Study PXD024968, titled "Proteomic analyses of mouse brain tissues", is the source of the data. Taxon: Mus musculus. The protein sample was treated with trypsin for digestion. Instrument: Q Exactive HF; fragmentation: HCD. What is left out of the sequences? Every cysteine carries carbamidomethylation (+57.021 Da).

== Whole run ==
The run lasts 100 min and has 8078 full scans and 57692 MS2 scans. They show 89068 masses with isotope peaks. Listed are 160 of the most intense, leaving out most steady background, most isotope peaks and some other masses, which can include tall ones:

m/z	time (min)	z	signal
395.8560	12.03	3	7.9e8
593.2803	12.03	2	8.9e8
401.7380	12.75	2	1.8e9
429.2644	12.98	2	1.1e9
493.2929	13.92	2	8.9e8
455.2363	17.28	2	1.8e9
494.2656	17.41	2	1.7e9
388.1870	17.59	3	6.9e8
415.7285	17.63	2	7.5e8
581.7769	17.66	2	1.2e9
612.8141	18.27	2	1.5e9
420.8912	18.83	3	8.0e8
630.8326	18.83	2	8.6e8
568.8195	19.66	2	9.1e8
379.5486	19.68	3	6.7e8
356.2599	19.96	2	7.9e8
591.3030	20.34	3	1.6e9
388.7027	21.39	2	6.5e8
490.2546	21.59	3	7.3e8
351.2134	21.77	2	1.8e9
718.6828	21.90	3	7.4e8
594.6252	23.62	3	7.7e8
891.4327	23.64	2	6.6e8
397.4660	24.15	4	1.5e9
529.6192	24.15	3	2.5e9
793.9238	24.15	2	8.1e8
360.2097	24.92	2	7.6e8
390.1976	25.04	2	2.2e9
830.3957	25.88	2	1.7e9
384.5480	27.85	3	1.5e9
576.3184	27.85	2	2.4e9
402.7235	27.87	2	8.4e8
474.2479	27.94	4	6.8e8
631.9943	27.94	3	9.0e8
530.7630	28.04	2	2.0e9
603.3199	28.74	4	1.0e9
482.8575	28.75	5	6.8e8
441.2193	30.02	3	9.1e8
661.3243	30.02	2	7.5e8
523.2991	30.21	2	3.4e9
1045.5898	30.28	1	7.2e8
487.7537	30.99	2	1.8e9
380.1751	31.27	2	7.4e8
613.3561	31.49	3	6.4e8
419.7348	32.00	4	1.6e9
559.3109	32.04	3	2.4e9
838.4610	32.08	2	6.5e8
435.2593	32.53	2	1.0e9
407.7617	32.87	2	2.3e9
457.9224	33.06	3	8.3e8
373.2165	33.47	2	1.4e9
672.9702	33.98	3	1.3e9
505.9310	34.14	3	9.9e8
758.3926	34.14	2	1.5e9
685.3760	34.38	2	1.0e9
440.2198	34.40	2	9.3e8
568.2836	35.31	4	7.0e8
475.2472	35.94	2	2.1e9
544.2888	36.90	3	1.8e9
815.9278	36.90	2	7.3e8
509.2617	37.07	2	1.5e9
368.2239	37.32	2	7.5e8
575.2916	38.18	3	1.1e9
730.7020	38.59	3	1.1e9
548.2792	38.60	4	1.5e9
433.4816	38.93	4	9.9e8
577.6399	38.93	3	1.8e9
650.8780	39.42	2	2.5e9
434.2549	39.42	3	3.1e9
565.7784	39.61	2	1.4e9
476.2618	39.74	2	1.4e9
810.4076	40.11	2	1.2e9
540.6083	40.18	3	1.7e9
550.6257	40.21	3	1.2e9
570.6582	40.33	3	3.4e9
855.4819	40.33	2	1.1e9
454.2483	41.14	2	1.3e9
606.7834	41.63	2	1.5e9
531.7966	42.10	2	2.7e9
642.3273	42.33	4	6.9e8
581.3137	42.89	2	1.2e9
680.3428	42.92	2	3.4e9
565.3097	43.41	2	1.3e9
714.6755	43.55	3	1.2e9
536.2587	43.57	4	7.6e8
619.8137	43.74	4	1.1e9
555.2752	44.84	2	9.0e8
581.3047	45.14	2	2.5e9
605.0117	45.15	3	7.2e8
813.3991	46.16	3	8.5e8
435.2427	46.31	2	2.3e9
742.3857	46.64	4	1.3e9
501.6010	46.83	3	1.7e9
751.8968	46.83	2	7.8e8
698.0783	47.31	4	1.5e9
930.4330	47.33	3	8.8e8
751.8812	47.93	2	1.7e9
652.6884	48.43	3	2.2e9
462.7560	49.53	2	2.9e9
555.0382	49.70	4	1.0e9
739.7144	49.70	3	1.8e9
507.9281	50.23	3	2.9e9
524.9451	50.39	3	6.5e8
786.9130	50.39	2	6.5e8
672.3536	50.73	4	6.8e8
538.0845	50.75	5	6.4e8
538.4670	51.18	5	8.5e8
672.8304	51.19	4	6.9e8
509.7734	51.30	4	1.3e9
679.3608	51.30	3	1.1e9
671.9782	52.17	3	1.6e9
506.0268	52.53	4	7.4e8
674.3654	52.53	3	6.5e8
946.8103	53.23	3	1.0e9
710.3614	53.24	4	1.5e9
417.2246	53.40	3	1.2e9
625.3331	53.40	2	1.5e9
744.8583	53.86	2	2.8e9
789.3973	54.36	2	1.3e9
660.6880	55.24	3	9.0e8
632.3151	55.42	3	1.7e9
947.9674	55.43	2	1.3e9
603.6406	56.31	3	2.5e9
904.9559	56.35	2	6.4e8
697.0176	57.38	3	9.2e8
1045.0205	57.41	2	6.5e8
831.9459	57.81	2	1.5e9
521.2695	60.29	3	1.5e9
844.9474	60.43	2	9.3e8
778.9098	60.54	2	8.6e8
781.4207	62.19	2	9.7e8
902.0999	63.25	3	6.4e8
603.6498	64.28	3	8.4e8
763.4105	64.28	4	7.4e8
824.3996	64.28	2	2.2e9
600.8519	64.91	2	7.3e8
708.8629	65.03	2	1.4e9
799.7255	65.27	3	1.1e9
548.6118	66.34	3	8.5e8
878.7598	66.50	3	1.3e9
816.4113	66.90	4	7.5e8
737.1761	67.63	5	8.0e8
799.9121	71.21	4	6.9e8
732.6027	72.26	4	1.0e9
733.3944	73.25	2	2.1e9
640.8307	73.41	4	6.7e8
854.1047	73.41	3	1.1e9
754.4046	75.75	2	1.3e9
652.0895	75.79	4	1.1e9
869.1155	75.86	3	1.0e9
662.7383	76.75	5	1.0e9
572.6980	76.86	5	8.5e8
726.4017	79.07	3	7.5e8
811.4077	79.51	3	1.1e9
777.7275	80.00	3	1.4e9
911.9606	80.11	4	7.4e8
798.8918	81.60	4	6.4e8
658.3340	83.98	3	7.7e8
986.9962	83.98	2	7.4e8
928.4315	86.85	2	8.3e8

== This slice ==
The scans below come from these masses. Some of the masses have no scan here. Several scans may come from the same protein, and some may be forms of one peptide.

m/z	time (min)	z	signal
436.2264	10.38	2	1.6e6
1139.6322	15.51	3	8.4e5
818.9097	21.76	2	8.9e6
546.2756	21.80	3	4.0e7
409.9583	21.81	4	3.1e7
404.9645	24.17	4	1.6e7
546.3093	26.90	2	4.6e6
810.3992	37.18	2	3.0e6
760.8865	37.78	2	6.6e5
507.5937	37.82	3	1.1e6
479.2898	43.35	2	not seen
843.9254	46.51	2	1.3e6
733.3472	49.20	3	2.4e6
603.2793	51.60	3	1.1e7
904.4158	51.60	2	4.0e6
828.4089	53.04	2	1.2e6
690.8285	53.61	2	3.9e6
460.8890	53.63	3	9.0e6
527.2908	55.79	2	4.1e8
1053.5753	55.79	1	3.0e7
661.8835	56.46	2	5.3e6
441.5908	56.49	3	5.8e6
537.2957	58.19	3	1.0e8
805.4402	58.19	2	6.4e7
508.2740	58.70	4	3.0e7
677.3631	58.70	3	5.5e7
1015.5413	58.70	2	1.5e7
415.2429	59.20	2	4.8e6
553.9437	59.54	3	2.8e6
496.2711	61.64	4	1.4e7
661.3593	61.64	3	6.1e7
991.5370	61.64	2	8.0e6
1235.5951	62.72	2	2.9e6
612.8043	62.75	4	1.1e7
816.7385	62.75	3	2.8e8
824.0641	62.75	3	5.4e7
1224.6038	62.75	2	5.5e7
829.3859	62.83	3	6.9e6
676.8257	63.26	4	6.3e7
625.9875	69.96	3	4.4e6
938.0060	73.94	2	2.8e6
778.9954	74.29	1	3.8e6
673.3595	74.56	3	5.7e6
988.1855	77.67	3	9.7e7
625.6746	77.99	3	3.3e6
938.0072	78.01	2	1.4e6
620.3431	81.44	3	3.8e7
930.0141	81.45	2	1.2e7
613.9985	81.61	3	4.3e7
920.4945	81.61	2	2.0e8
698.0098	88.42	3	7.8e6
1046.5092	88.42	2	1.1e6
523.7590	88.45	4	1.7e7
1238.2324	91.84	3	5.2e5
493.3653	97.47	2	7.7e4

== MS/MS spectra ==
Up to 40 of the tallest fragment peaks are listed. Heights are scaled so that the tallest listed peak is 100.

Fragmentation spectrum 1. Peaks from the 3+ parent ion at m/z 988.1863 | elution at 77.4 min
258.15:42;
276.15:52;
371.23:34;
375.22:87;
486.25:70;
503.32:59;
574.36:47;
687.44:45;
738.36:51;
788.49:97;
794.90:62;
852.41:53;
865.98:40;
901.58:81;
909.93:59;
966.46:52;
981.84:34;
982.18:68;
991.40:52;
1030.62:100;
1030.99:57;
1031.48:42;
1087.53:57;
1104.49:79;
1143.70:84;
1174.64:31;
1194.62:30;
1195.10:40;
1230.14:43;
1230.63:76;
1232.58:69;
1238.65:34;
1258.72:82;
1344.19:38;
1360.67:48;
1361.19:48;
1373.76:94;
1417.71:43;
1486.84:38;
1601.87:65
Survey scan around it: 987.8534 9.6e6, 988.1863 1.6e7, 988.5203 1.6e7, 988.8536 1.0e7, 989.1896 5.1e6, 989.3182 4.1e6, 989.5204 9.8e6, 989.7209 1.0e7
Rank 1: not identified

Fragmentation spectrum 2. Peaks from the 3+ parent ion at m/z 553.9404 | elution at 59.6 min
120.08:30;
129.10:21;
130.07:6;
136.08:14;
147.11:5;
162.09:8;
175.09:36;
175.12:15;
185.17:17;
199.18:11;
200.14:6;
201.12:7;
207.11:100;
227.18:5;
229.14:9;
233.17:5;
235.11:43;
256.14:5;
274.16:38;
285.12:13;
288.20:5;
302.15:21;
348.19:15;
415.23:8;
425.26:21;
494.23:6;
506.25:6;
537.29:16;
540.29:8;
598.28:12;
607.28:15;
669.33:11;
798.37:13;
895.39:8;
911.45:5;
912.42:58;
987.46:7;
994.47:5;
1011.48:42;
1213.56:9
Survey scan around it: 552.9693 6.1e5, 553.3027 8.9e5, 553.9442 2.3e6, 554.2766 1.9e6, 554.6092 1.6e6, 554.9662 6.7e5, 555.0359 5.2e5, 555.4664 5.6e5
Rank 1: no peptide assigned

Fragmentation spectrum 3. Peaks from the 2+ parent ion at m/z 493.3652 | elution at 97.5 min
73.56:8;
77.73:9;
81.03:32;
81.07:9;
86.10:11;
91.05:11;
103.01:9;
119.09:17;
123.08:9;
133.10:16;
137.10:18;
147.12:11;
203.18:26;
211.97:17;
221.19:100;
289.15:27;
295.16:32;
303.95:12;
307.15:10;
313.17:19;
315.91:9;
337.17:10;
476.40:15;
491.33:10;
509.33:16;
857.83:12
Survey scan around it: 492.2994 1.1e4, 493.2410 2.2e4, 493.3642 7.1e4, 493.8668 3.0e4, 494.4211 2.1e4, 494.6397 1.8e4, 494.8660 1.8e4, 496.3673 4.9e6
Rank 1: unassigned

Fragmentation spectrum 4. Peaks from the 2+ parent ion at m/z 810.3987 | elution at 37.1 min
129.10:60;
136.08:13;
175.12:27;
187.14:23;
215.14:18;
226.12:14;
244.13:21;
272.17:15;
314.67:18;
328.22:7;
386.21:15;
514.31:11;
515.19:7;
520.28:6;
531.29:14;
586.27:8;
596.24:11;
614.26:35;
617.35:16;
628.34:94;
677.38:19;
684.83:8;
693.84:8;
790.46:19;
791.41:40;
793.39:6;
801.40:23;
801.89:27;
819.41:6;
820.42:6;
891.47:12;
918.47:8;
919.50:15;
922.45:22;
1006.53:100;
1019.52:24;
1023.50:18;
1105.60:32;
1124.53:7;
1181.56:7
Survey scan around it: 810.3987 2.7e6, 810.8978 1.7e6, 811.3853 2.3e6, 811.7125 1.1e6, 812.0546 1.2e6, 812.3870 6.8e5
Rank 1: CQ[Ammonia-loss]DKVSELYKNPR, probability 0.75
From: Glycogen phosphorylase, muscle form (Pygm, Q9WUB3), if the peptide is right
Explained peaks:
mz,ion
136.08,Imm-Y
175.12,y1
244.13,internal-DK
272.17,y2
386.21,y3
514.31,y4
515.19,b4
586.27,a5
596.24,b5-H2O
614.26,b5
617.35,y10²⁺
677.38,y5
790.46,y6
801.40,prec-H2O²⁺
801.89,prec-NH3²⁺
919.50,y7
1006.53,y8
1105.60,y9

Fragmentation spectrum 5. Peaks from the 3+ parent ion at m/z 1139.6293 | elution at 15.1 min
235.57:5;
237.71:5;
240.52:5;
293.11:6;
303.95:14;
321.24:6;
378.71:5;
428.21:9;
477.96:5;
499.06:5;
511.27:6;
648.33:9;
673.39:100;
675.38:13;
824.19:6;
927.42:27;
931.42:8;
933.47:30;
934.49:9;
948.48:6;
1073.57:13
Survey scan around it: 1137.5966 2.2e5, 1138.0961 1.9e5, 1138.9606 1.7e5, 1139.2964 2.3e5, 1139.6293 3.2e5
Rank 1: no confident match

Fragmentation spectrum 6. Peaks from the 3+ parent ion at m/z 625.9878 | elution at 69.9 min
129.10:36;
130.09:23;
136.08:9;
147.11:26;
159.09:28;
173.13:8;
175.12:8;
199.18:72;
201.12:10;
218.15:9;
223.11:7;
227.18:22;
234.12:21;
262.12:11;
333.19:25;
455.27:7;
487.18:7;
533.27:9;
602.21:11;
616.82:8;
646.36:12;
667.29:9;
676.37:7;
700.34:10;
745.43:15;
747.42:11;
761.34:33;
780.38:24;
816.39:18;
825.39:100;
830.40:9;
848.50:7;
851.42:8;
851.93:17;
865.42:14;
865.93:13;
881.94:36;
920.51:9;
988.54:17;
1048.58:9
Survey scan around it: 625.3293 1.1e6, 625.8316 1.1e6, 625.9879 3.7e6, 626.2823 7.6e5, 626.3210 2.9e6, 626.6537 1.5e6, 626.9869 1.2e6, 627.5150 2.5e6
Rank 1: LLSYVDDEAFIRDVAK with a sodium ion in place of a proton (+21.982 Da); the site is not settled, probability 0.90
From: Glycogen phosphorylase, muscle form (Pygm, Q9WUB3)
Explained peaks:
mz,ion
129.10,y1-H2O
130.09,y1-NH3
136.08,Imm-Y
147.11,y1
199.18,a2
201.12,y2-NH3
218.15,y2
227.18,b2
487.18,internal-SYVD[Cation:Na]
700.34,y12²⁺
780.38,b13²⁺
816.39,y14-H2O²⁺
825.39,y14²⁺
848.50,y7
865.42,b15²⁺
881.94,y15²⁺
1048.58,y9

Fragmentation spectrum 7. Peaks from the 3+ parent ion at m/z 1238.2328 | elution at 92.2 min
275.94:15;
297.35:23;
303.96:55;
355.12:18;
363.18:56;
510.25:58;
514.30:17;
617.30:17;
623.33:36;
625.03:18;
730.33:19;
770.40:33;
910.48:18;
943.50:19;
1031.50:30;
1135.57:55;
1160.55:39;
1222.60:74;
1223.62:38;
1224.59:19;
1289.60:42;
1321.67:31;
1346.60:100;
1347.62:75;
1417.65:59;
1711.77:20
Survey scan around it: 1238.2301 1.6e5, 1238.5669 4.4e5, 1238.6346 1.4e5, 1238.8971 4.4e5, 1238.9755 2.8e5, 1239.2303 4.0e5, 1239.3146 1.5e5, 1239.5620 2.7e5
Rank 1: FMLNGALTIGTMDGANVEMAEEAGEENFFIFGMR, probability 0.90
From: Glycogen phosphorylase, muscle form (Pygm, Q9WUB3)
Explained peaks:
mz,ion
363.18,y3
510.25,y4
623.33,y5
770.40,y6
943.50,b9-H2O
1031.50,y8
1160.55,y9
1289.60,y10
1346.60,y11
1347.62,b13-H2O
1417.65,y12

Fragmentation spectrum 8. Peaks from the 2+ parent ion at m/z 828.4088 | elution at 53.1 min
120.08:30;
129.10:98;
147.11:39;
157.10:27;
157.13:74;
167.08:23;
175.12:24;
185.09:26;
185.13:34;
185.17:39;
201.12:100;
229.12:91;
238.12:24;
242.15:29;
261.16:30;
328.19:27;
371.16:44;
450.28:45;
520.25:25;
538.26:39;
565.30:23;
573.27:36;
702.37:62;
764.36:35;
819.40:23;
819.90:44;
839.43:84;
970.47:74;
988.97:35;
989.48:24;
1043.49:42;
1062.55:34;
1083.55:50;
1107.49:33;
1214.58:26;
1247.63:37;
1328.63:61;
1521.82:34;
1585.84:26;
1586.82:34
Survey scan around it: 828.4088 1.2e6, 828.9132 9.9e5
Rank 1: DIVNMLMHHDRFK, probability 0.99
From: Glycogen phosphorylase, muscle form (Pygm, Q9WUB3)
Explained peaks:
mz,ion
120.08,Imm-F
129.10,y1-H2O
147.11,y1
201.12,a2
229.12,b2
328.19,b3
450.28,y3
565.30,y4
573.27,b5
702.37,y5
819.40,prec-H2O²⁺
819.90,prec-NH3²⁺
839.43,y6
970.47,y7
1083.55,y8
1328.63,y10

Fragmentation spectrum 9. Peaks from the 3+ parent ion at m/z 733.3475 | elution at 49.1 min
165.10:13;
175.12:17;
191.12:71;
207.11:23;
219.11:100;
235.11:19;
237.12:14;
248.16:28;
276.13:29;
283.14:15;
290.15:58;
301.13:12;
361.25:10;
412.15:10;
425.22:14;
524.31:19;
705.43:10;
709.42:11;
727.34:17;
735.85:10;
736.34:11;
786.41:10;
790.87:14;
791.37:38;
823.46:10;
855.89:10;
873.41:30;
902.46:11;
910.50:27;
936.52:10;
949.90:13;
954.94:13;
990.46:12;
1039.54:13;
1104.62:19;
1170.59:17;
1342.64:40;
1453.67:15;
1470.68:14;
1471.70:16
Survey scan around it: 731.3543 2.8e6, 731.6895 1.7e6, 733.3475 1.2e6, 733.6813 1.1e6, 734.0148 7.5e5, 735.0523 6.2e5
Rank 1: FAAYFQQGDMESNGKYITK, probability 0.99
From: Glucose-6-phosphate isomerase (Gpi, P06745)
Explained peaks:
mz,ion
191.12,a2
207.11,internal-AY-CO
219.11,b2
235.11,internal-AY
248.16,y2
276.13,internal-FQ
290.15,b3
361.25,y3
524.31,y4
709.42,y6
727.34,prec-H2O³⁺
735.85,y13²⁺
736.34,y13²⁺+i
790.87,y14-H2O²⁺
791.37,y14-NH3²⁺
823.46,y7
873.41,y15²⁺
910.50,y8
954.94,y16²⁺
990.46,y17²⁺
1039.54,y9
1170.59,y10
1342.64,y12
1453.67,y13-NH3
1470.68,y13

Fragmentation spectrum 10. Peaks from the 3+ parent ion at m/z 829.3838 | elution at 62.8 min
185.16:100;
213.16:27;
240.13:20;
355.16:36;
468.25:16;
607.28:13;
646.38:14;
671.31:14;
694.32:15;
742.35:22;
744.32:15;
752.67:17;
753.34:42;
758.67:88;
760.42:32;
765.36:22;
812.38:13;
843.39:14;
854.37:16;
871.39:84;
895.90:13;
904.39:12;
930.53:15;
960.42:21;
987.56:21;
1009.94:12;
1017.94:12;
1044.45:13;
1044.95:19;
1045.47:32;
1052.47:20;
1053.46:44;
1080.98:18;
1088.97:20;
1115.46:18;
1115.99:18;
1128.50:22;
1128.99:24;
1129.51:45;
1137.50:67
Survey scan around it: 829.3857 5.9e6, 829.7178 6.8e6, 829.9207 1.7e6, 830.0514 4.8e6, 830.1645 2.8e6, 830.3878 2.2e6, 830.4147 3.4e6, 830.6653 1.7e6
Rank 1: VIPAADLSEQISTAGTEASGTGNMK and a calcium ion in place of two protons (+37.947 Da), position not fixed by the fragments, probability 0.40
From: Glycogen phosphorylase, muscle form (Pygm, Q9WUB3), if the peptide is right
Explained peaks:
mz,ion
185.16,a2
213.16,b2
240.13,internal-PAA
355.16,internal-PAAD
468.25,internal-PAADL
607.28,y6
694.32,y7
758.67,y23³⁺
765.36,y8
960.42,y19²⁺
1017.94,y20²⁺
1044.45,y21-H2O²⁺
1044.95,y21-NH3²⁺
1045.47,b10-NH3
1052.47,y11
1053.46,y21²⁺
1088.97,y22²⁺
1128.50,y23-H2O²⁺
1128.99,y23-NH3²⁺
1137.50,y23²⁺

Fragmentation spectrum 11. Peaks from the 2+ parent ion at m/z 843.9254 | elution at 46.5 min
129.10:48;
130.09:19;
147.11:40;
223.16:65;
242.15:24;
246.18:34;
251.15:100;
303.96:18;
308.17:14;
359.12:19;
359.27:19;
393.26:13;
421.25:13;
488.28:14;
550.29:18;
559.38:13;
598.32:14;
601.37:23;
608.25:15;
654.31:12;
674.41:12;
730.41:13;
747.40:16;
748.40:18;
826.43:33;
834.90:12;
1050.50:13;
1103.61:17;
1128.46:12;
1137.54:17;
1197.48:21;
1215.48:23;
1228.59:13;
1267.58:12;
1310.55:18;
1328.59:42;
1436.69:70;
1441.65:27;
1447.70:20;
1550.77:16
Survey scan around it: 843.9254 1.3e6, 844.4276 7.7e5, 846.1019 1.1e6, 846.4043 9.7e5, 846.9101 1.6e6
Rank 1: HLGLESTCDDSIIVK, probability 0.99
From: Hexokinase-2 (Hk2, O08528)
Explained peaks:
mz,ion
129.10,y1-H2O
130.09,y1-NH3
147.11,y1
223.16,a2
246.18,y2
251.15,b2
308.17,b3
359.27,y3
393.26,a4
421.25,b4
550.29,b5
559.38,y5
608.25,b11²⁺
674.41,y6
834.90,prec-H2O²⁺
1050.50,y9
1128.46,b10
1137.54,y10
1197.48,b11-H2O
1215.48,b11
1310.55,b12-H2O
1328.59,b12
1436.69,y13
1441.65,b13

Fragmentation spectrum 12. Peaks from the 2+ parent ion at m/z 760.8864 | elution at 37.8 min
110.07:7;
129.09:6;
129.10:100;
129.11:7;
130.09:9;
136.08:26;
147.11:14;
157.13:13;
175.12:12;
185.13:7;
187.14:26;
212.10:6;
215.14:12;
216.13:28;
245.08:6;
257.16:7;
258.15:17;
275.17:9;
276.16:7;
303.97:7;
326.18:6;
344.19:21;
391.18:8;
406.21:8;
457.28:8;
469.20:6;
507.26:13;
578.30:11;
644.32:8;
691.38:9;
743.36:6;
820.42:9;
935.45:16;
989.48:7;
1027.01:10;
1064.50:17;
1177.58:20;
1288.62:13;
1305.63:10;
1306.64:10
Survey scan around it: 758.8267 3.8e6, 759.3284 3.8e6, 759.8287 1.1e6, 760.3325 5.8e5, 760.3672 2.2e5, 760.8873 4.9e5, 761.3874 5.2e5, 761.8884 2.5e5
Rank 1: SKQLEDELATMQK, probability 0.99
From: Tropomyosin alpha-3 chain (Tpm3, P21107)
Explained peaks:
mz,ion
129.10,y1-H2O
130.09,y1-NH3
147.11,y1
157.13,internal-LA-CO
185.13,internal-LA
216.13,b2
245.08,internal-ED
257.16,y2-H2O
258.15,y2-NH3
275.17,y2
326.18,b3-H2O
344.19,b3
406.21,y3
457.28,b4
507.26,y4
578.30,y5
644.32,y11-H2O²⁺
691.38,y6
820.42,y7
935.45,y8
1064.50,y9
1177.58,y10
1288.62,y11-NH3
1305.63,y11
1306.64,y11+i

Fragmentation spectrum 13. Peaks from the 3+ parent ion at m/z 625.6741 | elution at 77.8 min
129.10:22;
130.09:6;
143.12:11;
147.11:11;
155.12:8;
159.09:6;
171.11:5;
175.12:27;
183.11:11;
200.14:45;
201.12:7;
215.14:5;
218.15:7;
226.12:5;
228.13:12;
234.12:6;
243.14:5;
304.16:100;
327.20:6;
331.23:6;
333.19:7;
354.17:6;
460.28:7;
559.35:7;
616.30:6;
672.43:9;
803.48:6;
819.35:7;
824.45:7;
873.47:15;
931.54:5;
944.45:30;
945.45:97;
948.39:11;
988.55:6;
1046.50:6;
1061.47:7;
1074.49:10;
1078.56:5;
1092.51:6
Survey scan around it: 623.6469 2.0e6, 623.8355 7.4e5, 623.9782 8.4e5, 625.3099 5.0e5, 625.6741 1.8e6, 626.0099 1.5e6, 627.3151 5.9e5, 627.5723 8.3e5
Rank 1: NLVNKEVM[Oxidation]QMLVELAK, probability 0.95
From: Glucose-6-phosphate isomerase (Gpi, P06745)
Explained peaks:
mz,ion
129.10,y1-H2O
130.09,y1-NH3
147.11,y1
200.14,a2
201.12,y2-NH3
218.15,y2
228.13,b2
327.20,b3
331.23,y3
460.28,y4
559.35,y5
672.43,y6
803.48,y7
824.45,y14²⁺
931.54,y8
1078.56,y9

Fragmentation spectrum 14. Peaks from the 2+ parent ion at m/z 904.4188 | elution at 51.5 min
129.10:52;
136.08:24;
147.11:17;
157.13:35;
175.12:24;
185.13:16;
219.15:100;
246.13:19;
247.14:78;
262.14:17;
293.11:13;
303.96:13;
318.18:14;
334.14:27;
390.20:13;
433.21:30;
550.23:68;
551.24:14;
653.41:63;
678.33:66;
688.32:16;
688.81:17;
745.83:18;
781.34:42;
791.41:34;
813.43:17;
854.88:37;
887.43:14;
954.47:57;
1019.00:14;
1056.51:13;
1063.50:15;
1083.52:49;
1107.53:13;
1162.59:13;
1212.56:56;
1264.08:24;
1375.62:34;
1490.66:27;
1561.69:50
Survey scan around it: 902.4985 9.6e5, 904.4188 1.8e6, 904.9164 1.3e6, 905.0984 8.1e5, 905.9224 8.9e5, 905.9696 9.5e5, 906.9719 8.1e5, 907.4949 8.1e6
Rank 1: VFADYEEYIKCQDK, probability 0.99
From: Glycogen phosphorylase, muscle form (Pygm, Q9WUB3)
Explained peaks:
mz,ion
129.10,y1-H2O
136.08,Imm-Y
147.11,y1
219.15,a2
247.14,b2
262.14,y2
293.11,internal-YE
318.18,b3
334.14,internal-FAD
390.20,y3
433.21,b4
550.23,y4
678.33,y5
688.32,y10²⁺
688.81,y10²⁺+i
745.83,y11²⁺
781.34,y12²⁺
791.41,y6
854.88,y13²⁺
954.47,y7
1083.52,y8
1212.56,y9
1375.62,y10
1490.66,y11
1561.69,y12

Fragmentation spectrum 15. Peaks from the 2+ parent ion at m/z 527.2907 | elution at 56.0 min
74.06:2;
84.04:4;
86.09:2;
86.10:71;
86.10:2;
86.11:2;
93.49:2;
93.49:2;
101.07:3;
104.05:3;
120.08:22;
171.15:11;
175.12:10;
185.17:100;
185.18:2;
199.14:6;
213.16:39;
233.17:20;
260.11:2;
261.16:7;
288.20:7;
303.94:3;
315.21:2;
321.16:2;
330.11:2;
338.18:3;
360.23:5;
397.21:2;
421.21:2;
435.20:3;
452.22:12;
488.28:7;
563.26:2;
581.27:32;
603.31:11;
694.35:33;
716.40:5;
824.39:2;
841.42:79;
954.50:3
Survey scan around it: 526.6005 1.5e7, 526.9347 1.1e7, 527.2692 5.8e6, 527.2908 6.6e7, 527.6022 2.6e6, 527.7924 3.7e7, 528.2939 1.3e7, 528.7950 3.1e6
Rank 1: VIFLENYR, probability 0.99
From: Glycogen phosphorylase, muscle form (Pygm, Q9WUB3) (or a close relative)
Explained peaks:
mz,ion
84.04,Imm-E-H2O
86.10,Imm-L/I
120.08,Imm-F
175.12,y1
185.17,a2
213.16,b2
233.17,internal-IF-CO
261.16,internal-IF
321.16,y2-NH3
338.18,y2
360.23,b3
421.21,y6²⁺
435.20,y3-NH3
452.22,y3
563.26,y4-H2O
581.27,y4
694.35,y5
716.40,b6
824.39,y6-NH3
841.42,y6
954.50,y7

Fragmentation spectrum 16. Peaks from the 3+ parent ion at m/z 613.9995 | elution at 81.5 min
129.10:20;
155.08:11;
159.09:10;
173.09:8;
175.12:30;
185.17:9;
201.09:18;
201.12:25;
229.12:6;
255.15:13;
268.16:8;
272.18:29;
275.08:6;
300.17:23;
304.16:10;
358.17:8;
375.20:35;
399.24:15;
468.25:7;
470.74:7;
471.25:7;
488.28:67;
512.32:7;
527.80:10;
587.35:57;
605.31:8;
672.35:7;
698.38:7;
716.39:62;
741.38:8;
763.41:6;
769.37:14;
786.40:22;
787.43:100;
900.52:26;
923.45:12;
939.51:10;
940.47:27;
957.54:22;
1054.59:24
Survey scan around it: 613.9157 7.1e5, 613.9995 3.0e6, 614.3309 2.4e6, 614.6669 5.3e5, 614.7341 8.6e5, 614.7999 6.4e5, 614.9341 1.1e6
Rank 1: WLVLCNPGLAEVIAER, probability 0.99
From: Glycogen phosphorylase, muscle form (Pygm, Q9WUB3)
Explained peaks:
mz,ion
155.08,internal-PG
159.09,Imm-W
173.09,internal-AE-CO
175.12,y1
201.09,internal-AE
201.12,internal-EV-CO
229.12,internal-EV
268.16,internal-PGL
272.18,a2
275.08,internal-CN
300.17,b2
304.16,y2
358.17,y3-NH3
375.20,y3
399.24,b3
468.25,internal-PGLAE
471.25,y4-NH3
488.28,y4
512.32,b4
527.80,y10²⁺
587.35,y5
672.35,b5
698.38,y6-H2O
716.39,y6
769.37,b6-NH3
786.40,b6
787.43,y7
900.52,y8
923.45,b8-NH3
940.47,b8
957.54,y9
1054.59,y10

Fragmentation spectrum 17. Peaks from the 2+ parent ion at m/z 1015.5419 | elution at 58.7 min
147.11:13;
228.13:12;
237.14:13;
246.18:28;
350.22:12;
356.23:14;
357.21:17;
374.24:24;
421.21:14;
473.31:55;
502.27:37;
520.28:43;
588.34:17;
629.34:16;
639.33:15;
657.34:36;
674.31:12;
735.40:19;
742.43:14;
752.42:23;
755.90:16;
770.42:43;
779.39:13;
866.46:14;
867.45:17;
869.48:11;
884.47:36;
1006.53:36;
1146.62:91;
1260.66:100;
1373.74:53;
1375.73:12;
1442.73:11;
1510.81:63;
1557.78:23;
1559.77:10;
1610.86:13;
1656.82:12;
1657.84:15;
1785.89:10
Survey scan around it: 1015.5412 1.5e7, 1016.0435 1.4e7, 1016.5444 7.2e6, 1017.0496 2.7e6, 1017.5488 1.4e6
Rank 1: EYKVHINPNSLFDVQVK, probability 0.99
From: Glycogen phosphorylase, muscle form (Pygm, Q9WUB3)
Explained peaks:
mz,ion
147.11,y1
228.13,internal-IN
237.14,internal-VH
246.18,y2
350.22,internal-VHI
356.23,y3-H2O
357.21,y3-NH3
374.24,y3
421.21,b3
473.31,y4
502.27,b4-H2O
520.28,b4
588.34,y5
629.34,a5
639.33,b5-H2O
657.34,b5
674.31,internal-PNSLFD
735.40,y6
752.42,b6-H2O
755.90,y13²⁺
770.42,b6
779.39,b13²⁺
866.46,b7-H2O
867.45,b7-NH3
869.48,y15²⁺
884.47,b7
1006.53,prec-H2O²⁺
1146.62,y10
1260.66,y11
1373.74,y12
1442.73,b12
1510.81,y13
1557.78,b13
1656.82,b14
1657.84,b14+i

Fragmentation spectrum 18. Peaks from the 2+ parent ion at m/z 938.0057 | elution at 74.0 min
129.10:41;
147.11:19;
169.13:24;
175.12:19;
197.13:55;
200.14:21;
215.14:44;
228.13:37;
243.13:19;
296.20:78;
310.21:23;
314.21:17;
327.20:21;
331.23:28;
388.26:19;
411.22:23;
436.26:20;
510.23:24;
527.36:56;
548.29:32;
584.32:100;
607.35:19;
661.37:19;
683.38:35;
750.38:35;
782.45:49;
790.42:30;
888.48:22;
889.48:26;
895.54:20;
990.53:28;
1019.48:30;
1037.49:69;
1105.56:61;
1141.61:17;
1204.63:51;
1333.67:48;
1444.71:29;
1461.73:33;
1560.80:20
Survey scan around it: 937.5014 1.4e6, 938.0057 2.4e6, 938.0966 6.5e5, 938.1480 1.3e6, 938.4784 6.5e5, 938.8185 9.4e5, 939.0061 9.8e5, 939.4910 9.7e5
Rank 1: ITVVQEVDTVEICGALK via the M+1 peak, probability 0.90
From: Glycerol-3-phosphate dehydrogenase [NAD(+)], cytoplasmic (Gpd1, P13707)
Explained peaks:
mz,ion
129.10,y1-H2O
147.11,y1
197.13,b2-H2O
200.14,internal-VQ-CO
215.14,b2
228.13,internal-VQ
243.13,internal-EI
296.20,b3-H2O
314.21,b3
327.20,internal-VVQ
331.23,y3
388.26,y4
548.29,y5
661.37,y6
790.42,y7
889.48,y8
990.53,y9
1105.56,y10
1204.63,y11
1333.67,y12
1444.71,y13-NH3
1461.73,y13
1560.80,y14
Likely co-fragmented peptide: HGLSDPSEITPPIQAQDMIVVPSAPGR [z=3] - y1 175.12, b5 510.23, y6 584.32, y7 683.38, y8 782.45, b10 1037.49, y11 1141.61

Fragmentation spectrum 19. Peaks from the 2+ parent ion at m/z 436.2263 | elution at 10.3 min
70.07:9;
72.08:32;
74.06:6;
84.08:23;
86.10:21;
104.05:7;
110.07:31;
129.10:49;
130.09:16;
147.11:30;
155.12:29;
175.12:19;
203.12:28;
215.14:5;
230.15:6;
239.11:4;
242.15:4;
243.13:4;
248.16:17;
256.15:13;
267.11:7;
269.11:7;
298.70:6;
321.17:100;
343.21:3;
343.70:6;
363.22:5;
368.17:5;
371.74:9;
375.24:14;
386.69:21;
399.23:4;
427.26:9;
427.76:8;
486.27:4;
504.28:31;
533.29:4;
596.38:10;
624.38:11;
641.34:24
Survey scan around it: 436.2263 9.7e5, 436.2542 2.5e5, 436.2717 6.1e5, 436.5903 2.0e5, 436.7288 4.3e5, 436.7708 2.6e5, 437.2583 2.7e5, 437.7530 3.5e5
Rank 1: VMHETVR, probability 0.99
From: Hexokinase-2 (Hk2, O08528)
Explained peaks:
mz,ion
72.08,Imm-V
74.06,Imm-T
104.05,Imm-M
110.07,Imm-H
175.12,y1
203.12,a2
239.11,internal-HE-CO
267.11,internal-HE
269.11,internal-MH
321.17,y5²⁺
368.17,b3
375.24,y3
386.69,y6²⁺
486.27,y4-H2O
504.28,y4
641.34,y5

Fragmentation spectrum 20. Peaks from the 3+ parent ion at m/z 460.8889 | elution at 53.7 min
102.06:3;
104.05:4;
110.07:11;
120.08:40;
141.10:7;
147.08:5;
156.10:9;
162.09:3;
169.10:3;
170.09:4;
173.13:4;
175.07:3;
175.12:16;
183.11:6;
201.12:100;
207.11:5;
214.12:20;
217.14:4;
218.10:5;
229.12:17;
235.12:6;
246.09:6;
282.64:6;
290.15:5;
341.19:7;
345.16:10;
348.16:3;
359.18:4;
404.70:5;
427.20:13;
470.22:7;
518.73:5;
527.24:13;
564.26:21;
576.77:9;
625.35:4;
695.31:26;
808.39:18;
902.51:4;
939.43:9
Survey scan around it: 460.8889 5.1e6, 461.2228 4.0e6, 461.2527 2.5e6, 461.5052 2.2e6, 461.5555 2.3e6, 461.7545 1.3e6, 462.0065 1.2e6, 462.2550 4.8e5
Against scan 8, this peptide measures about 275.16 Da lighter. The peaks in common include scan 8's b2. Shifted by that mass: scan 8's y3 to 175.12 (y1 here), y4 to 290.15 (y2 here), y5 to 427.20 (y3 here), y6 to 564.26 (y4 here), y7 to 695.31 (y5 here).
Rank 1: DIVNMLMHHDR, probability 0.99
From: Glycogen phosphorylase, muscle form (Pygm, Q9WUB3)
Explained peaks:
mz,ion
104.05,Imm-M
110.07,Imm-H
175.12,y1
201.12,a2
214.12,internal-VN
218.10,internal-NM-CO
229.12,b2
246.09,internal-NM
282.64,y4²⁺
290.15,y2
345.16,internal-VNM
348.16,y5²⁺
359.18,internal-NML
404.70,y6²⁺
427.20,y3
470.22,y7²⁺
518.73,y8-NH3²⁺
527.24,y8²⁺
564.26,y4
695.31,y5
808.39,y6
939.43,y7

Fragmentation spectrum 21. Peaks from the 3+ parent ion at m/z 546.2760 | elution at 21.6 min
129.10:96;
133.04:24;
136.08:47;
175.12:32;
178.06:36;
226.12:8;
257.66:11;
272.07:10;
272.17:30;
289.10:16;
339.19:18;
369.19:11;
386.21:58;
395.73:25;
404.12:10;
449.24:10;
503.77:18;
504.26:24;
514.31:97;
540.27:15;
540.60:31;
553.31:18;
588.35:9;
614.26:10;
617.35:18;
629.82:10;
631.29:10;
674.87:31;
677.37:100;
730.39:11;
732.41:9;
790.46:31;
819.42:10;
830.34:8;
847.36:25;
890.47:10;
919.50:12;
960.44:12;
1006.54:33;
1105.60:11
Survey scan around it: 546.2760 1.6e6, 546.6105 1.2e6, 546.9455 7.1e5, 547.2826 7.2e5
Rank 1: CQDKVSELYKNPR, probability 0.99
From: Glycogen phosphorylase, muscle form (Pygm, Q9WUB3)
Explained peaks:
mz,ion
133.04,a1
136.08,Imm-Y
175.12,y1
257.66,y4²⁺
272.07,b2-NH3
272.17,y2
289.10,b2
339.19,y5²⁺
369.19,y3-NH3
386.21,y3
395.73,y6²⁺
404.12,b3
503.77,y8²⁺
514.31,y4
540.27,prec-H2O³⁺
540.60,prec-NH3³⁺
553.31,y9²⁺
614.26,b5-NH3
617.35,y10²⁺
631.29,b5
674.87,y11²⁺
677.37,y5
790.46,y6
830.34,b7-NH3
847.36,b7
919.50,y7
960.44,b8
1006.54,y8
1105.60,y9

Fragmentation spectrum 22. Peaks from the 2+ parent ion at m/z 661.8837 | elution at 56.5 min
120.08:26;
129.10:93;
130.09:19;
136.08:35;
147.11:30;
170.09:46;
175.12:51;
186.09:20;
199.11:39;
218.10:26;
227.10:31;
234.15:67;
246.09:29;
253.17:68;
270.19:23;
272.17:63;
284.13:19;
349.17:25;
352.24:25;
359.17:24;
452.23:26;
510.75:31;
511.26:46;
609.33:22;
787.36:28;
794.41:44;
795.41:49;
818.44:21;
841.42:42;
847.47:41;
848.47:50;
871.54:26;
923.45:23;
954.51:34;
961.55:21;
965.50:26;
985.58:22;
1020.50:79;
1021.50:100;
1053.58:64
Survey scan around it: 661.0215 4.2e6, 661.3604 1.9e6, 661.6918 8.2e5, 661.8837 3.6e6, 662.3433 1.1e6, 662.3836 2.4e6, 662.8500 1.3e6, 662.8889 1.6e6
Compared with scan 15, this peptide measures about 269.19 Da heavier. Shared peaks include that scan's y1, y3, y6 and y7. Shifted by that mass: scan 15's b6 to 985.58 (b8 here).
Rank 1: LRVIFLENYR, probability 0.99
From: Glycogen phosphorylase, muscle form (Pygm, Q9WUB3) (or a close relative)
Explained peaks:
mz,ion
120.08,Imm-F
136.08,Imm-Y
175.12,y1
253.17,b2-NH3
270.19,b2
352.24,b3-NH3
452.23,y3
841.42,y6
871.54,b7
954.51,y7
985.58,b8
1053.58,y8
Likely co-fragmented peptide: YKVLNASAIPEGQFIDSK [z=3] - y1 147.11, y2 234.15, y3 349.17, y5 609.33, y7 794.41, b8 847.47, y8 923.45, y9 1020.50

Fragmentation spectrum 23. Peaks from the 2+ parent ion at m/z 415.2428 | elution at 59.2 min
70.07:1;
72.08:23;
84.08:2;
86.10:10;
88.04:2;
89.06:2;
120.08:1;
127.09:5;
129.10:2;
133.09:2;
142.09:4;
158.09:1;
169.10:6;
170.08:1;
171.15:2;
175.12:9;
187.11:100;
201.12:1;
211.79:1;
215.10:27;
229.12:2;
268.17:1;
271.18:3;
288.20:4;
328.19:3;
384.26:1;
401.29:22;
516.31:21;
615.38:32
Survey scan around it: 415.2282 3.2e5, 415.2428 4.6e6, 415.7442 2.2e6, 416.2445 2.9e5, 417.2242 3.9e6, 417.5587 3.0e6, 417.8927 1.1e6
Rank 1: DVVDLIR, probability 0.99
From: Hexokinase-2 (Hk2, O08528) (or a close relative)
Explained peaks:
mz,ion
72.08,Imm-V
86.10,Imm-L/I
88.04,a1
158.09,y1-NH3
175.12,y1
187.11,a2
201.12,internal-DL-CO
215.10,b2
229.12,internal-DL
271.18,y2-NH3
288.20,y2
328.19,internal-VDL
384.26,y3-NH3
401.29,y3
516.31,y4
615.38,y5

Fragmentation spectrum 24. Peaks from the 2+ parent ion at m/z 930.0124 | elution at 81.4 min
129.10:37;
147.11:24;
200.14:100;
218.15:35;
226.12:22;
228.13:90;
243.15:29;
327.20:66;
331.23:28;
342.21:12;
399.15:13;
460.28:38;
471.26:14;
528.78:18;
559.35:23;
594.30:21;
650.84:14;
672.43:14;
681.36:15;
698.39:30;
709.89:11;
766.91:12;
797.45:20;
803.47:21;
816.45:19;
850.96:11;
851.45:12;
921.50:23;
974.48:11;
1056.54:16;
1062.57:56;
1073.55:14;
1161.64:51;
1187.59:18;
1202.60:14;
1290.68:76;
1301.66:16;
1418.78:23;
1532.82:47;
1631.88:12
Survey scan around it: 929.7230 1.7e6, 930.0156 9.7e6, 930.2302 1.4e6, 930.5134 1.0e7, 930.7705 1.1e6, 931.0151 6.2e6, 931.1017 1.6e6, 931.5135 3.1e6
Against scan 13, this peptide measures about 15.99 Da lighter. The peaks in common include that scan's b3, y1, y2, y3, y4, y5, y6 and y7. Moved by the same mass, divided by the ion's charge: that scan's y9 to 1062.57, y14²⁺ to 816.45.
Rank 1: NLVNKEVMQMLVELAK, probability 0.99
From: Glucose-6-phosphate isomerase (Gpi, P06745)
Explained peaks:
mz,ion
129.10,y1-H2O
147.11,y1
200.14,a2
218.15,y2
228.13,b2
243.15,internal-NK
327.20,b3
331.23,y3
460.28,y4
471.26,internal-VNKE
528.78,b9²⁺
559.35,y5
594.30,b10²⁺
650.84,b11²⁺
672.43,y6
681.36,b6-NH3
698.39,b6
709.89,y12²⁺
766.91,y13²⁺
797.45,b7
803.47,y7
816.45,y14²⁺
921.50,prec-NH3²⁺
1056.54,b9
1062.57,y9
1161.64,y10
1187.59,b10
1290.68,y11
1418.78,y12
1532.82,y13
1631.88,y14

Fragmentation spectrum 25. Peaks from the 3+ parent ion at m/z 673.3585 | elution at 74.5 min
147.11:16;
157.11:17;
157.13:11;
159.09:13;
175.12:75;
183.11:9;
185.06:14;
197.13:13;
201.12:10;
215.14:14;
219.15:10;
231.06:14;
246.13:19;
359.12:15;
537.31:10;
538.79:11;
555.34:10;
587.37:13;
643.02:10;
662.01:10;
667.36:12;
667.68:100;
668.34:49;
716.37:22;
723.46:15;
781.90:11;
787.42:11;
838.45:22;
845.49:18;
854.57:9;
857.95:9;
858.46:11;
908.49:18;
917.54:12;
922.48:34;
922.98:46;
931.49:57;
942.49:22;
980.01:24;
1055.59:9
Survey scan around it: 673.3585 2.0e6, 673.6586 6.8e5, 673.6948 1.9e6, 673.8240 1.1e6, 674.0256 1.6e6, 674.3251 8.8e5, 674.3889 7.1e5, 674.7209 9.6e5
Rank 1: RWLVLCNPGLAEVIAER and a sodium ion in place of a proton (+21.982 Da), position not fixed by the fragments, probability 0.90
From: Glycogen phosphorylase, muscle form (Pygm, Q9WUB3)
Explained peaks:
mz,ion
157.11,y1-H2O
159.09,Imm-W
175.12,y1
538.79,y10²⁺
555.34,b4
667.36,prec-H2O³⁺
667.68,prec-NH3³⁺
716.37,b12²⁺
781.90,y14²⁺
838.45,y15²⁺
857.95,b15²⁺
858.46,b15²⁺+i
922.48,y8
922.98,y16-NH3²⁺
931.49,y16²⁺
942.49,b7

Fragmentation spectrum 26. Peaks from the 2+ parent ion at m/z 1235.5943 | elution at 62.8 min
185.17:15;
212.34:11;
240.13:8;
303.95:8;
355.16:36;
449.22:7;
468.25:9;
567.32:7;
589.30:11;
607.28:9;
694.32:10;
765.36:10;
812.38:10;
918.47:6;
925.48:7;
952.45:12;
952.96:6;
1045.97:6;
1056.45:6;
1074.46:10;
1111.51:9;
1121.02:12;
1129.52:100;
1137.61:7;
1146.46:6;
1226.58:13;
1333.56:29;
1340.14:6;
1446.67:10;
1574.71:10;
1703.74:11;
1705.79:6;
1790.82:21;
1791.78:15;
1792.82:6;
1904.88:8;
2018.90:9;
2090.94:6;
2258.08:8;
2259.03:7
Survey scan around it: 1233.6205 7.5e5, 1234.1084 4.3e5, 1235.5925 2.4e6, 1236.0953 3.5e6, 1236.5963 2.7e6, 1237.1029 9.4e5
Rank 1: VIPAADLSEQISTAGTEASGTGNMK with a sodium ion in place of a proton (+21.982 Da) (unlocalised), probability 0.90
From: Glycogen phosphorylase, muscle form (Pygm, Q9WUB3)
Explained peaks:
mz,ion
185.17,a2
240.13,internal-PAA
355.16,internal-PAAD
449.22,y4
468.25,internal-PAADL
567.32,b6
607.28,y6
694.32,y7
765.36,y8
952.45,y19²⁺
1056.45,y11-H2O
1074.46,y11
1121.02,y23-NH3²⁺
1129.52,y23²⁺
1137.61,b11
1226.58,prec-H2O²⁺
1333.56,y14
1446.67,y15
1574.71,y16
1703.74,y17
1705.79,b17
1790.82,y18
2018.90,y20

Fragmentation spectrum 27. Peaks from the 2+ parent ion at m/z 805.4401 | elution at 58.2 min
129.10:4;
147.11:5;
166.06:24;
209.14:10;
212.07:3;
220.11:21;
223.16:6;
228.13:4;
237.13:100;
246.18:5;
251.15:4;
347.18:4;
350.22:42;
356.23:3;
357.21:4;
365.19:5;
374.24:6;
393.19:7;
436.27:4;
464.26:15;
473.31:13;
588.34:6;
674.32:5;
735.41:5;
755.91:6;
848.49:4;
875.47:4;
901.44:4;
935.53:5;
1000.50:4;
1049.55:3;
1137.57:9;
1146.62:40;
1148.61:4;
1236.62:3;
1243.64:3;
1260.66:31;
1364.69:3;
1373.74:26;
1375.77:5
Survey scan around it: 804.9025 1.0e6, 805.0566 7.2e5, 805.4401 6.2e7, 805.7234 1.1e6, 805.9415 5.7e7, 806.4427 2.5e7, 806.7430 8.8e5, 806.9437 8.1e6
Compared with scan 17, the neutral mass is about 420.20 Da lighter. Recurring here: that scan's y3, y4, y5, y6, y10, y11, y12 and y13²⁺. Moved by the same mass: scan 17's b5 to 237.13 (b2 here), b6 to 350.22 (b3 here), b7 to 464.26 (b4 here), b13 to 1137.57 (b10 here), b14 to 1236.62 (b11 here).
Rank 1: VHINPNSLFDVQVK, probability 0.99
From: Glycogen phosphorylase, muscle form (Pygm, Q9WUB3)
Explained peaks:
mz,ion
129.10,y1-H2O
147.11,y1
209.14,a2
223.16,internal-HI-CO
228.13,internal-IN
237.13,b2
246.18,y2
251.15,internal-HI
350.22,b3
356.23,y3-H2O
357.21,y3-NH3
365.19,internal-HIN
374.24,y3
436.27,a4
464.26,b4
473.31,y4
588.34,y5
674.32,internal-PNSLFD
735.41,y6
755.91,y13²⁺
848.49,y7
875.47,b8
935.53,y8
1049.55,y9
1137.57,b10
1146.62,y10
1236.62,b11
1243.64,y11-NH3
1260.66,y11
1364.69,b12
1373.74,y12

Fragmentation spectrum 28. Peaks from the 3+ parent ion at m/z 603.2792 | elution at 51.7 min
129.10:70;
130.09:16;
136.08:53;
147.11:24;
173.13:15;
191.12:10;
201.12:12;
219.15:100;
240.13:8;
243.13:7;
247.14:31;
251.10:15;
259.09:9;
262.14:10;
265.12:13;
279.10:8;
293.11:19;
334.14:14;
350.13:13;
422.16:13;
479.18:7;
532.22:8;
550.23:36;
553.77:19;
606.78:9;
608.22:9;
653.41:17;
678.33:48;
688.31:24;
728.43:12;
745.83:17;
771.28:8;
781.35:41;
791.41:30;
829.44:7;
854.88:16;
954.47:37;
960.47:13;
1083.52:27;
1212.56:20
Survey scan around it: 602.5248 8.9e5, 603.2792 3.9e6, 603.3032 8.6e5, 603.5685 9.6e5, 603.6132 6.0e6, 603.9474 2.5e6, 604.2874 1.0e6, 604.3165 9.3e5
Same neutral mass as scan 14, in a different charge state and at about the same time. Recurring here: that scan's y6, y7, y8, y9, y10²⁺, y11²⁺, y12²⁺ and y13²⁺.
Rank 1: VFADYEEYIKCQDK, probability 0.99
From: Glycogen phosphorylase, muscle form (Pygm, Q9WUB3)
Explained peaks:
mz,ion
129.10,y1-H2O
130.09,y1-NH3
136.08,Imm-Y
147.11,y1
219.15,a2
247.14,b2
259.09,internal-EE
262.14,y2
265.12,internal-YE-CO
279.10,internal-DY
293.11,internal-YE
334.14,internal-FAD
350.13,internal-ADY
422.16,internal-YEE
479.18,internal-ADYE
532.22,y4-H2O
550.23,y4
606.78,y9²⁺
678.33,y5
688.31,y10²⁺
745.83,y11²⁺
781.35,y12²⁺
791.41,y6
854.88,y13²⁺
954.47,y7
1083.52,y8
1212.56,y9

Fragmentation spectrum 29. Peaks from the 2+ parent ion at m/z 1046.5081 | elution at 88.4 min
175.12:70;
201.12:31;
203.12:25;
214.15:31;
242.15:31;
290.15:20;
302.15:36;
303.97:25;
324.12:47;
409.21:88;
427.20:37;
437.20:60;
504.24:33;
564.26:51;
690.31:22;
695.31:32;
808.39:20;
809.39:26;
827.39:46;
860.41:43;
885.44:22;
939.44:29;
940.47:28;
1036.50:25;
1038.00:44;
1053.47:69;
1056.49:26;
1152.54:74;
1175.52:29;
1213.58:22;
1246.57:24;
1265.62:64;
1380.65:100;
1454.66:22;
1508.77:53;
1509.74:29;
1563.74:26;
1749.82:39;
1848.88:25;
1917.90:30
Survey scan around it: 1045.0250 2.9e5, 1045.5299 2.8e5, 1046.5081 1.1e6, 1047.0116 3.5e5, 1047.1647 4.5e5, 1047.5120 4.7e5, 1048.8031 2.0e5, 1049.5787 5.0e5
Compared with scan 20, the neutral mass is about 711.36 Da heavier. The peaks in common include that scan's y1, y2, y3, y4, y5, y6 and y7. Shifted by that mass: that scan's b2 to 940.47 (b8 here).
Rank 1: [Gln->pyro-Glu]-QPDLFKDIVNMLMHHDR, probability 0.99
From: Glycogen phosphorylase, muscle form (Pygm, Q9WUB3)
Explained peaks:
mz,ion
175.12,y1
290.15,y2
324.12,b3
409.21,a4
427.20,y3
437.20,b4
564.26,y4
695.31,y5
808.39,y6
809.39,b7-H2O
827.39,b7
939.44,y7
940.47,b8
1038.00,prec-NH3²⁺
1053.47,y8
1152.54,y9
1265.62,y10
1380.65,y11
1508.77,y12
1917.90,b16

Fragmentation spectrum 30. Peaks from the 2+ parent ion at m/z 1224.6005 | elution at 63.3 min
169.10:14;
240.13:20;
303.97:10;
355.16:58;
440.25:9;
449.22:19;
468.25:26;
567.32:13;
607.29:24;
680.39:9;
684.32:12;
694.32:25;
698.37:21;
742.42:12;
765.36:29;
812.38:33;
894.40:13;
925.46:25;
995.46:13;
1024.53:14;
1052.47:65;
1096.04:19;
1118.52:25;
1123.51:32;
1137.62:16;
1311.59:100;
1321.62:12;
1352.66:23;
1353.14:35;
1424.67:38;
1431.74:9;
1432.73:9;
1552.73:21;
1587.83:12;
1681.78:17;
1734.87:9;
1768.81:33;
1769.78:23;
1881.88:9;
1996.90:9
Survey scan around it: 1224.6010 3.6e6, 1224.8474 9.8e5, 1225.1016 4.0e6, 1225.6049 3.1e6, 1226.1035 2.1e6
Compared with scan 26, the neutral mass is about 21.99 Da lighter. Recurring here: that scan's b6, b11, y4, y6, y7 and y8. Shifted by that mass: that scan's y11 to 1052.47, y14 to 1311.59, y15 to 1424.67, y16 to 1552.73, y17 to 1681.78.
Rank 1: VIPAADLSEQISTAGTEASGTGNMK, probability 0.99
From: Glycogen phosphorylase, muscle form (Pygm, Q9WUB3)
Explained peaks:
mz,ion
169.10,internal-PA
240.13,internal-PAA
355.16,internal-PAAD
449.22,y4
468.25,internal-PAADL
567.32,b6
607.29,y6
680.39,b7
694.32,y7
765.36,y8
894.40,y9
995.46,y10
1024.53,b10
1052.47,y11
1118.52,y23²⁺
1123.51,y12
1137.62,b11
1311.59,y14
1424.67,y15
1552.73,y16
1681.78,y17
1768.81,y18
1881.88,y19
1996.90,y20

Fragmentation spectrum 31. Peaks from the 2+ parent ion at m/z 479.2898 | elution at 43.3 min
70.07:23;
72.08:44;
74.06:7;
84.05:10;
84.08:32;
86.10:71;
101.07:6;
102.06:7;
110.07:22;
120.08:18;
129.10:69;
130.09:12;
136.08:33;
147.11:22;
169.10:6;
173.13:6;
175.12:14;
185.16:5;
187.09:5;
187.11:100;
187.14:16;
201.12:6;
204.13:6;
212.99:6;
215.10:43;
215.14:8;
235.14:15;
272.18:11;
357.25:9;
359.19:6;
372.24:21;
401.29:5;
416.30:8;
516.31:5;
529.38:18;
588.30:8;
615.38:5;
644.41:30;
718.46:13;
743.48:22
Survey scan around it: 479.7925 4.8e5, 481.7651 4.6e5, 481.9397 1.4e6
Compared with scan 23, the neutral mass is about 128.09 Da heavier. Shared peaks include that scan's b2. Shifted by that mass: that scan's y2 to 416.30 (y3 here), y3 to 529.38 (y4 here), y4 to 644.41 (y5 here), y5 to 743.48 (y6 here).
Rank 1: DVVDLIRK, probability 0.99
From: Hexokinase-2 (Hk2, O08528)
Explained peaks:
mz,ion
72.08,Imm-V
84.08,Imm-K-NH3
86.10,Imm-L/I
129.10,y1-H2O
130.09,y1-NH3
147.11,y1
187.11,a2
215.10,b2
372.24,y6²⁺
416.30,y3
529.38,y4
644.41,y5
743.48,y6

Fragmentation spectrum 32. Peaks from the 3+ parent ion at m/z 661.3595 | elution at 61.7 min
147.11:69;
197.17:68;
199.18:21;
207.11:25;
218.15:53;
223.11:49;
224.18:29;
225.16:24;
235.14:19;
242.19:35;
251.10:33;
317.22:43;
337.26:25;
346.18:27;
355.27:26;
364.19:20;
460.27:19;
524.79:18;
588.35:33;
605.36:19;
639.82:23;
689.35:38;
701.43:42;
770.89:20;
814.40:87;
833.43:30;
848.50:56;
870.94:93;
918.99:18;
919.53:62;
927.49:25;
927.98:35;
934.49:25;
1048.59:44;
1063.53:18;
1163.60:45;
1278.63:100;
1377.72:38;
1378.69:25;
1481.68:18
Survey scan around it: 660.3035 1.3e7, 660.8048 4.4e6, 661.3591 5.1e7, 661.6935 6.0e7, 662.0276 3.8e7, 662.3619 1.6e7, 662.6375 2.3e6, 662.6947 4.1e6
Against scan 6, this peptide measures about 106.12 Da heavier. Recurring here: that scan's y1, y2, y7 and y9. Shifted by that mass, divided by the ion's charge: that scan's b13²⁺ to 833.43 (b14²⁺ here).
Rank 1: KLLSYVDDEAFIRDVAK, probability 0.99
From: Glycogen phosphorylase, muscle form (Pygm, Q9WUB3)
Explained peaks:
mz,ion
147.11,y1
218.15,y2
223.11,internal-SY-CO
224.18,b2-H2O
225.16,b2-NH3
242.19,b2
251.10,internal-SY
317.22,y3
337.26,b3-H2O
346.18,internal-LSY-H2O
355.27,b3
364.19,internal-LSY
460.27,y8²⁺
524.79,y9²⁺
588.35,y5
605.36,b5
639.82,y11²⁺
689.35,y12²⁺
701.43,y6
770.89,y13²⁺
814.40,y14²⁺
833.43,b14²⁺
848.50,y7
870.94,y15²⁺
919.53,y8
927.49,y16²⁺
927.98,y16²⁺+i
934.49,b8
1048.59,y9
1063.53,b9
1163.60,y10
1278.63,y11

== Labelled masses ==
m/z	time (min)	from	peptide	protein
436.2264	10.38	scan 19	VMHETVR	Hk2
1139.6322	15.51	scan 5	unassigned	-
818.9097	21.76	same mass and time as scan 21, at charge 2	CQDKVSELYKNPR	Pygm
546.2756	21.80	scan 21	CQDKVSELYKNPR	Pygm
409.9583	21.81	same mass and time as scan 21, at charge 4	CQDKVSELYKNPR	Pygm
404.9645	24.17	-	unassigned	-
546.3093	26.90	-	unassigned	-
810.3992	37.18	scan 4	CQ[Ammonia-loss]DKVSELYKNPR (uncertain)	Pygm, if the peptide is right
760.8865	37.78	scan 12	SKQLEDELATMQK	Tpm3
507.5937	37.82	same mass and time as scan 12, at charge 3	SKQLEDELATMQK	Tpm3
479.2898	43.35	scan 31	DVVDLIRK	Hk2
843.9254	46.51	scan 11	HLGLESTCDDSIIVK	Hk2
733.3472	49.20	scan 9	FAAYFQQGDMESNGKYITK	Gpi
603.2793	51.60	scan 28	VFADYEEYIKCQDK	Pygm
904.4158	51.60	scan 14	VFADYEEYIKCQDK	Pygm
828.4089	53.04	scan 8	DIVNMLMHHDRFK	Pygm
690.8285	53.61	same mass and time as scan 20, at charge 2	DIVNMLMHHDR	Pygm
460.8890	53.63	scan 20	DIVNMLMHHDR	Pygm
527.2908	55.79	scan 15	VIFLENYR	Pygm (or a close relative)
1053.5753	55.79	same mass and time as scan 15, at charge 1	VIFLENYR	Pygm (or a close relative)
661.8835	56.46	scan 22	LRVIFLENYR	Pygm (or a close relative)
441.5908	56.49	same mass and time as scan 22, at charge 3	LRVIFLENYR	Pygm (or a close relative)
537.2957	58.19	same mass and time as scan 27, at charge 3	VHINPNSLFDVQVK	Pygm
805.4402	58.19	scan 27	VHINPNSLFDVQVK	Pygm
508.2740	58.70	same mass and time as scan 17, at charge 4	EYKVHINPNSLFDVQVK	Pygm
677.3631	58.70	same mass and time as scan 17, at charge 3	EYKVHINPNSLFDVQVK	Pygm
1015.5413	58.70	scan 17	EYKVHINPNSLFDVQVK	Pygm
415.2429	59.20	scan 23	DVVDLIR	Hk2 (or a close relative)
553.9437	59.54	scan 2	unassigned	-
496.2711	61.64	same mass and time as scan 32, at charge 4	KLLSYVDDEAFIRDVAK	Pygm
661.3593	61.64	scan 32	KLLSYVDDEAFIRDVAK	Pygm
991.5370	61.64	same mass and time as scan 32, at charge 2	KLLSYVDDEAFIRDVAK	Pygm
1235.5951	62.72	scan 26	VIPAADLSEQISTAGTEASGTGNMK + a sodium ion in place of a proton (+21.982 Da) (site open)	Pygm
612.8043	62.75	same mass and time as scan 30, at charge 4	VIPAADLSEQISTAGTEASGTGNMK	Pygm
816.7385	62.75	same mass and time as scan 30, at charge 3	VIPAADLSEQISTAGTEASGTGNMK	Pygm
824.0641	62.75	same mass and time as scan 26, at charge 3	VIPAADLSEQISTAGTEASGTGNMK, carrying a sodium ion in place of a proton (+21.982 Da) at an undetermined site	Pygm
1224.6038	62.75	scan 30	VIPAADLSEQISTAGTEASGTGNMK	Pygm
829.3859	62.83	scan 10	VIPAADLSEQISTAGTEASGTGNMK, carrying a calcium ion in place of two protons (+37.947 Da) at an undetermined site (only a guess)	Pygm, if the peptide is right
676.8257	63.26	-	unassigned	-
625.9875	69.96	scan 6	LLSYVDDEAFIRDVAK plus a sodium ion in place of a proton (+21.982 Da), site not determined	Pygm
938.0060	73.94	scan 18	ITVVQEVDTVEICGALK via the M+1 peak	Gpd1
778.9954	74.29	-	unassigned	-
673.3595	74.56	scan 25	RWLVLCNPGLAEVIAER and a sodium ion in place of a proton (+21.982 Da), position not fixed by the fragments	Pygm
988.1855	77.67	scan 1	unassigned	-
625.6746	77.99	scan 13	NLVNKEVM[Oxidation]QMLVELAK	Gpi
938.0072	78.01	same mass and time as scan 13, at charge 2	NLVNKEVM[Oxidation]QMLVELAK	Gpi
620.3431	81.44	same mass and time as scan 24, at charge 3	NLVNKEVMQMLVELAK	Gpi
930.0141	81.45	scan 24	NLVNKEVMQMLVELAK	Gpi
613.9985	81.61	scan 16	WLVLCNPGLAEVIAER	Pygm
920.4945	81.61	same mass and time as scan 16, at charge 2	WLVLCNPGLAEVIAER	Pygm
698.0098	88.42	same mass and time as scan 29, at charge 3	[Gln->pyro-Glu]-QPDLFKDIVNMLMHHDR	Pygm
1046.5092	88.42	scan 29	[Gln->pyro-Glu]-QPDLFKDIVNMLMHHDR	Pygm
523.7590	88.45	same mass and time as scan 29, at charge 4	[Gln->pyro-Glu]-QPDLFKDIVNMLMHHDR	Pygm
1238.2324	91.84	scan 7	FMLNGALTIGTMDGANVEMAEEAGEENFFIFGMR	Pygm
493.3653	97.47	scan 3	unassigned	-

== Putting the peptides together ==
- Scans 6, 7, 8, 14, 15, 16, 17, 20, 21, 22, 25, 26, 27, 28, 29, 30 and 32: 15 peptides of Glycogen phosphorylase, muscle form (Pygm, Q9WUB3). These scans cover residues 491-507, 521-537, 553-569, 641-650, 657-715 and 755-796 of its 842 residues. 2 of the peptides could also come from a close relative. Scans 4 and 10 may belong here too.
- Scans 9, 13 and 24: 2 peptides of Glucose-6-phosphate isomerase (Gpi, P06745). These scans cover residues 58-73 and 348-366 of its 558 residues.
- Scans 11, 19, 23 and 31: 4 peptides of Hexokinase-2 (Hk2, O08528). These scans cover residues 184-191, 806-820 and 874-880 of its 917 residues. 1 of the peptides could also come from a close relative.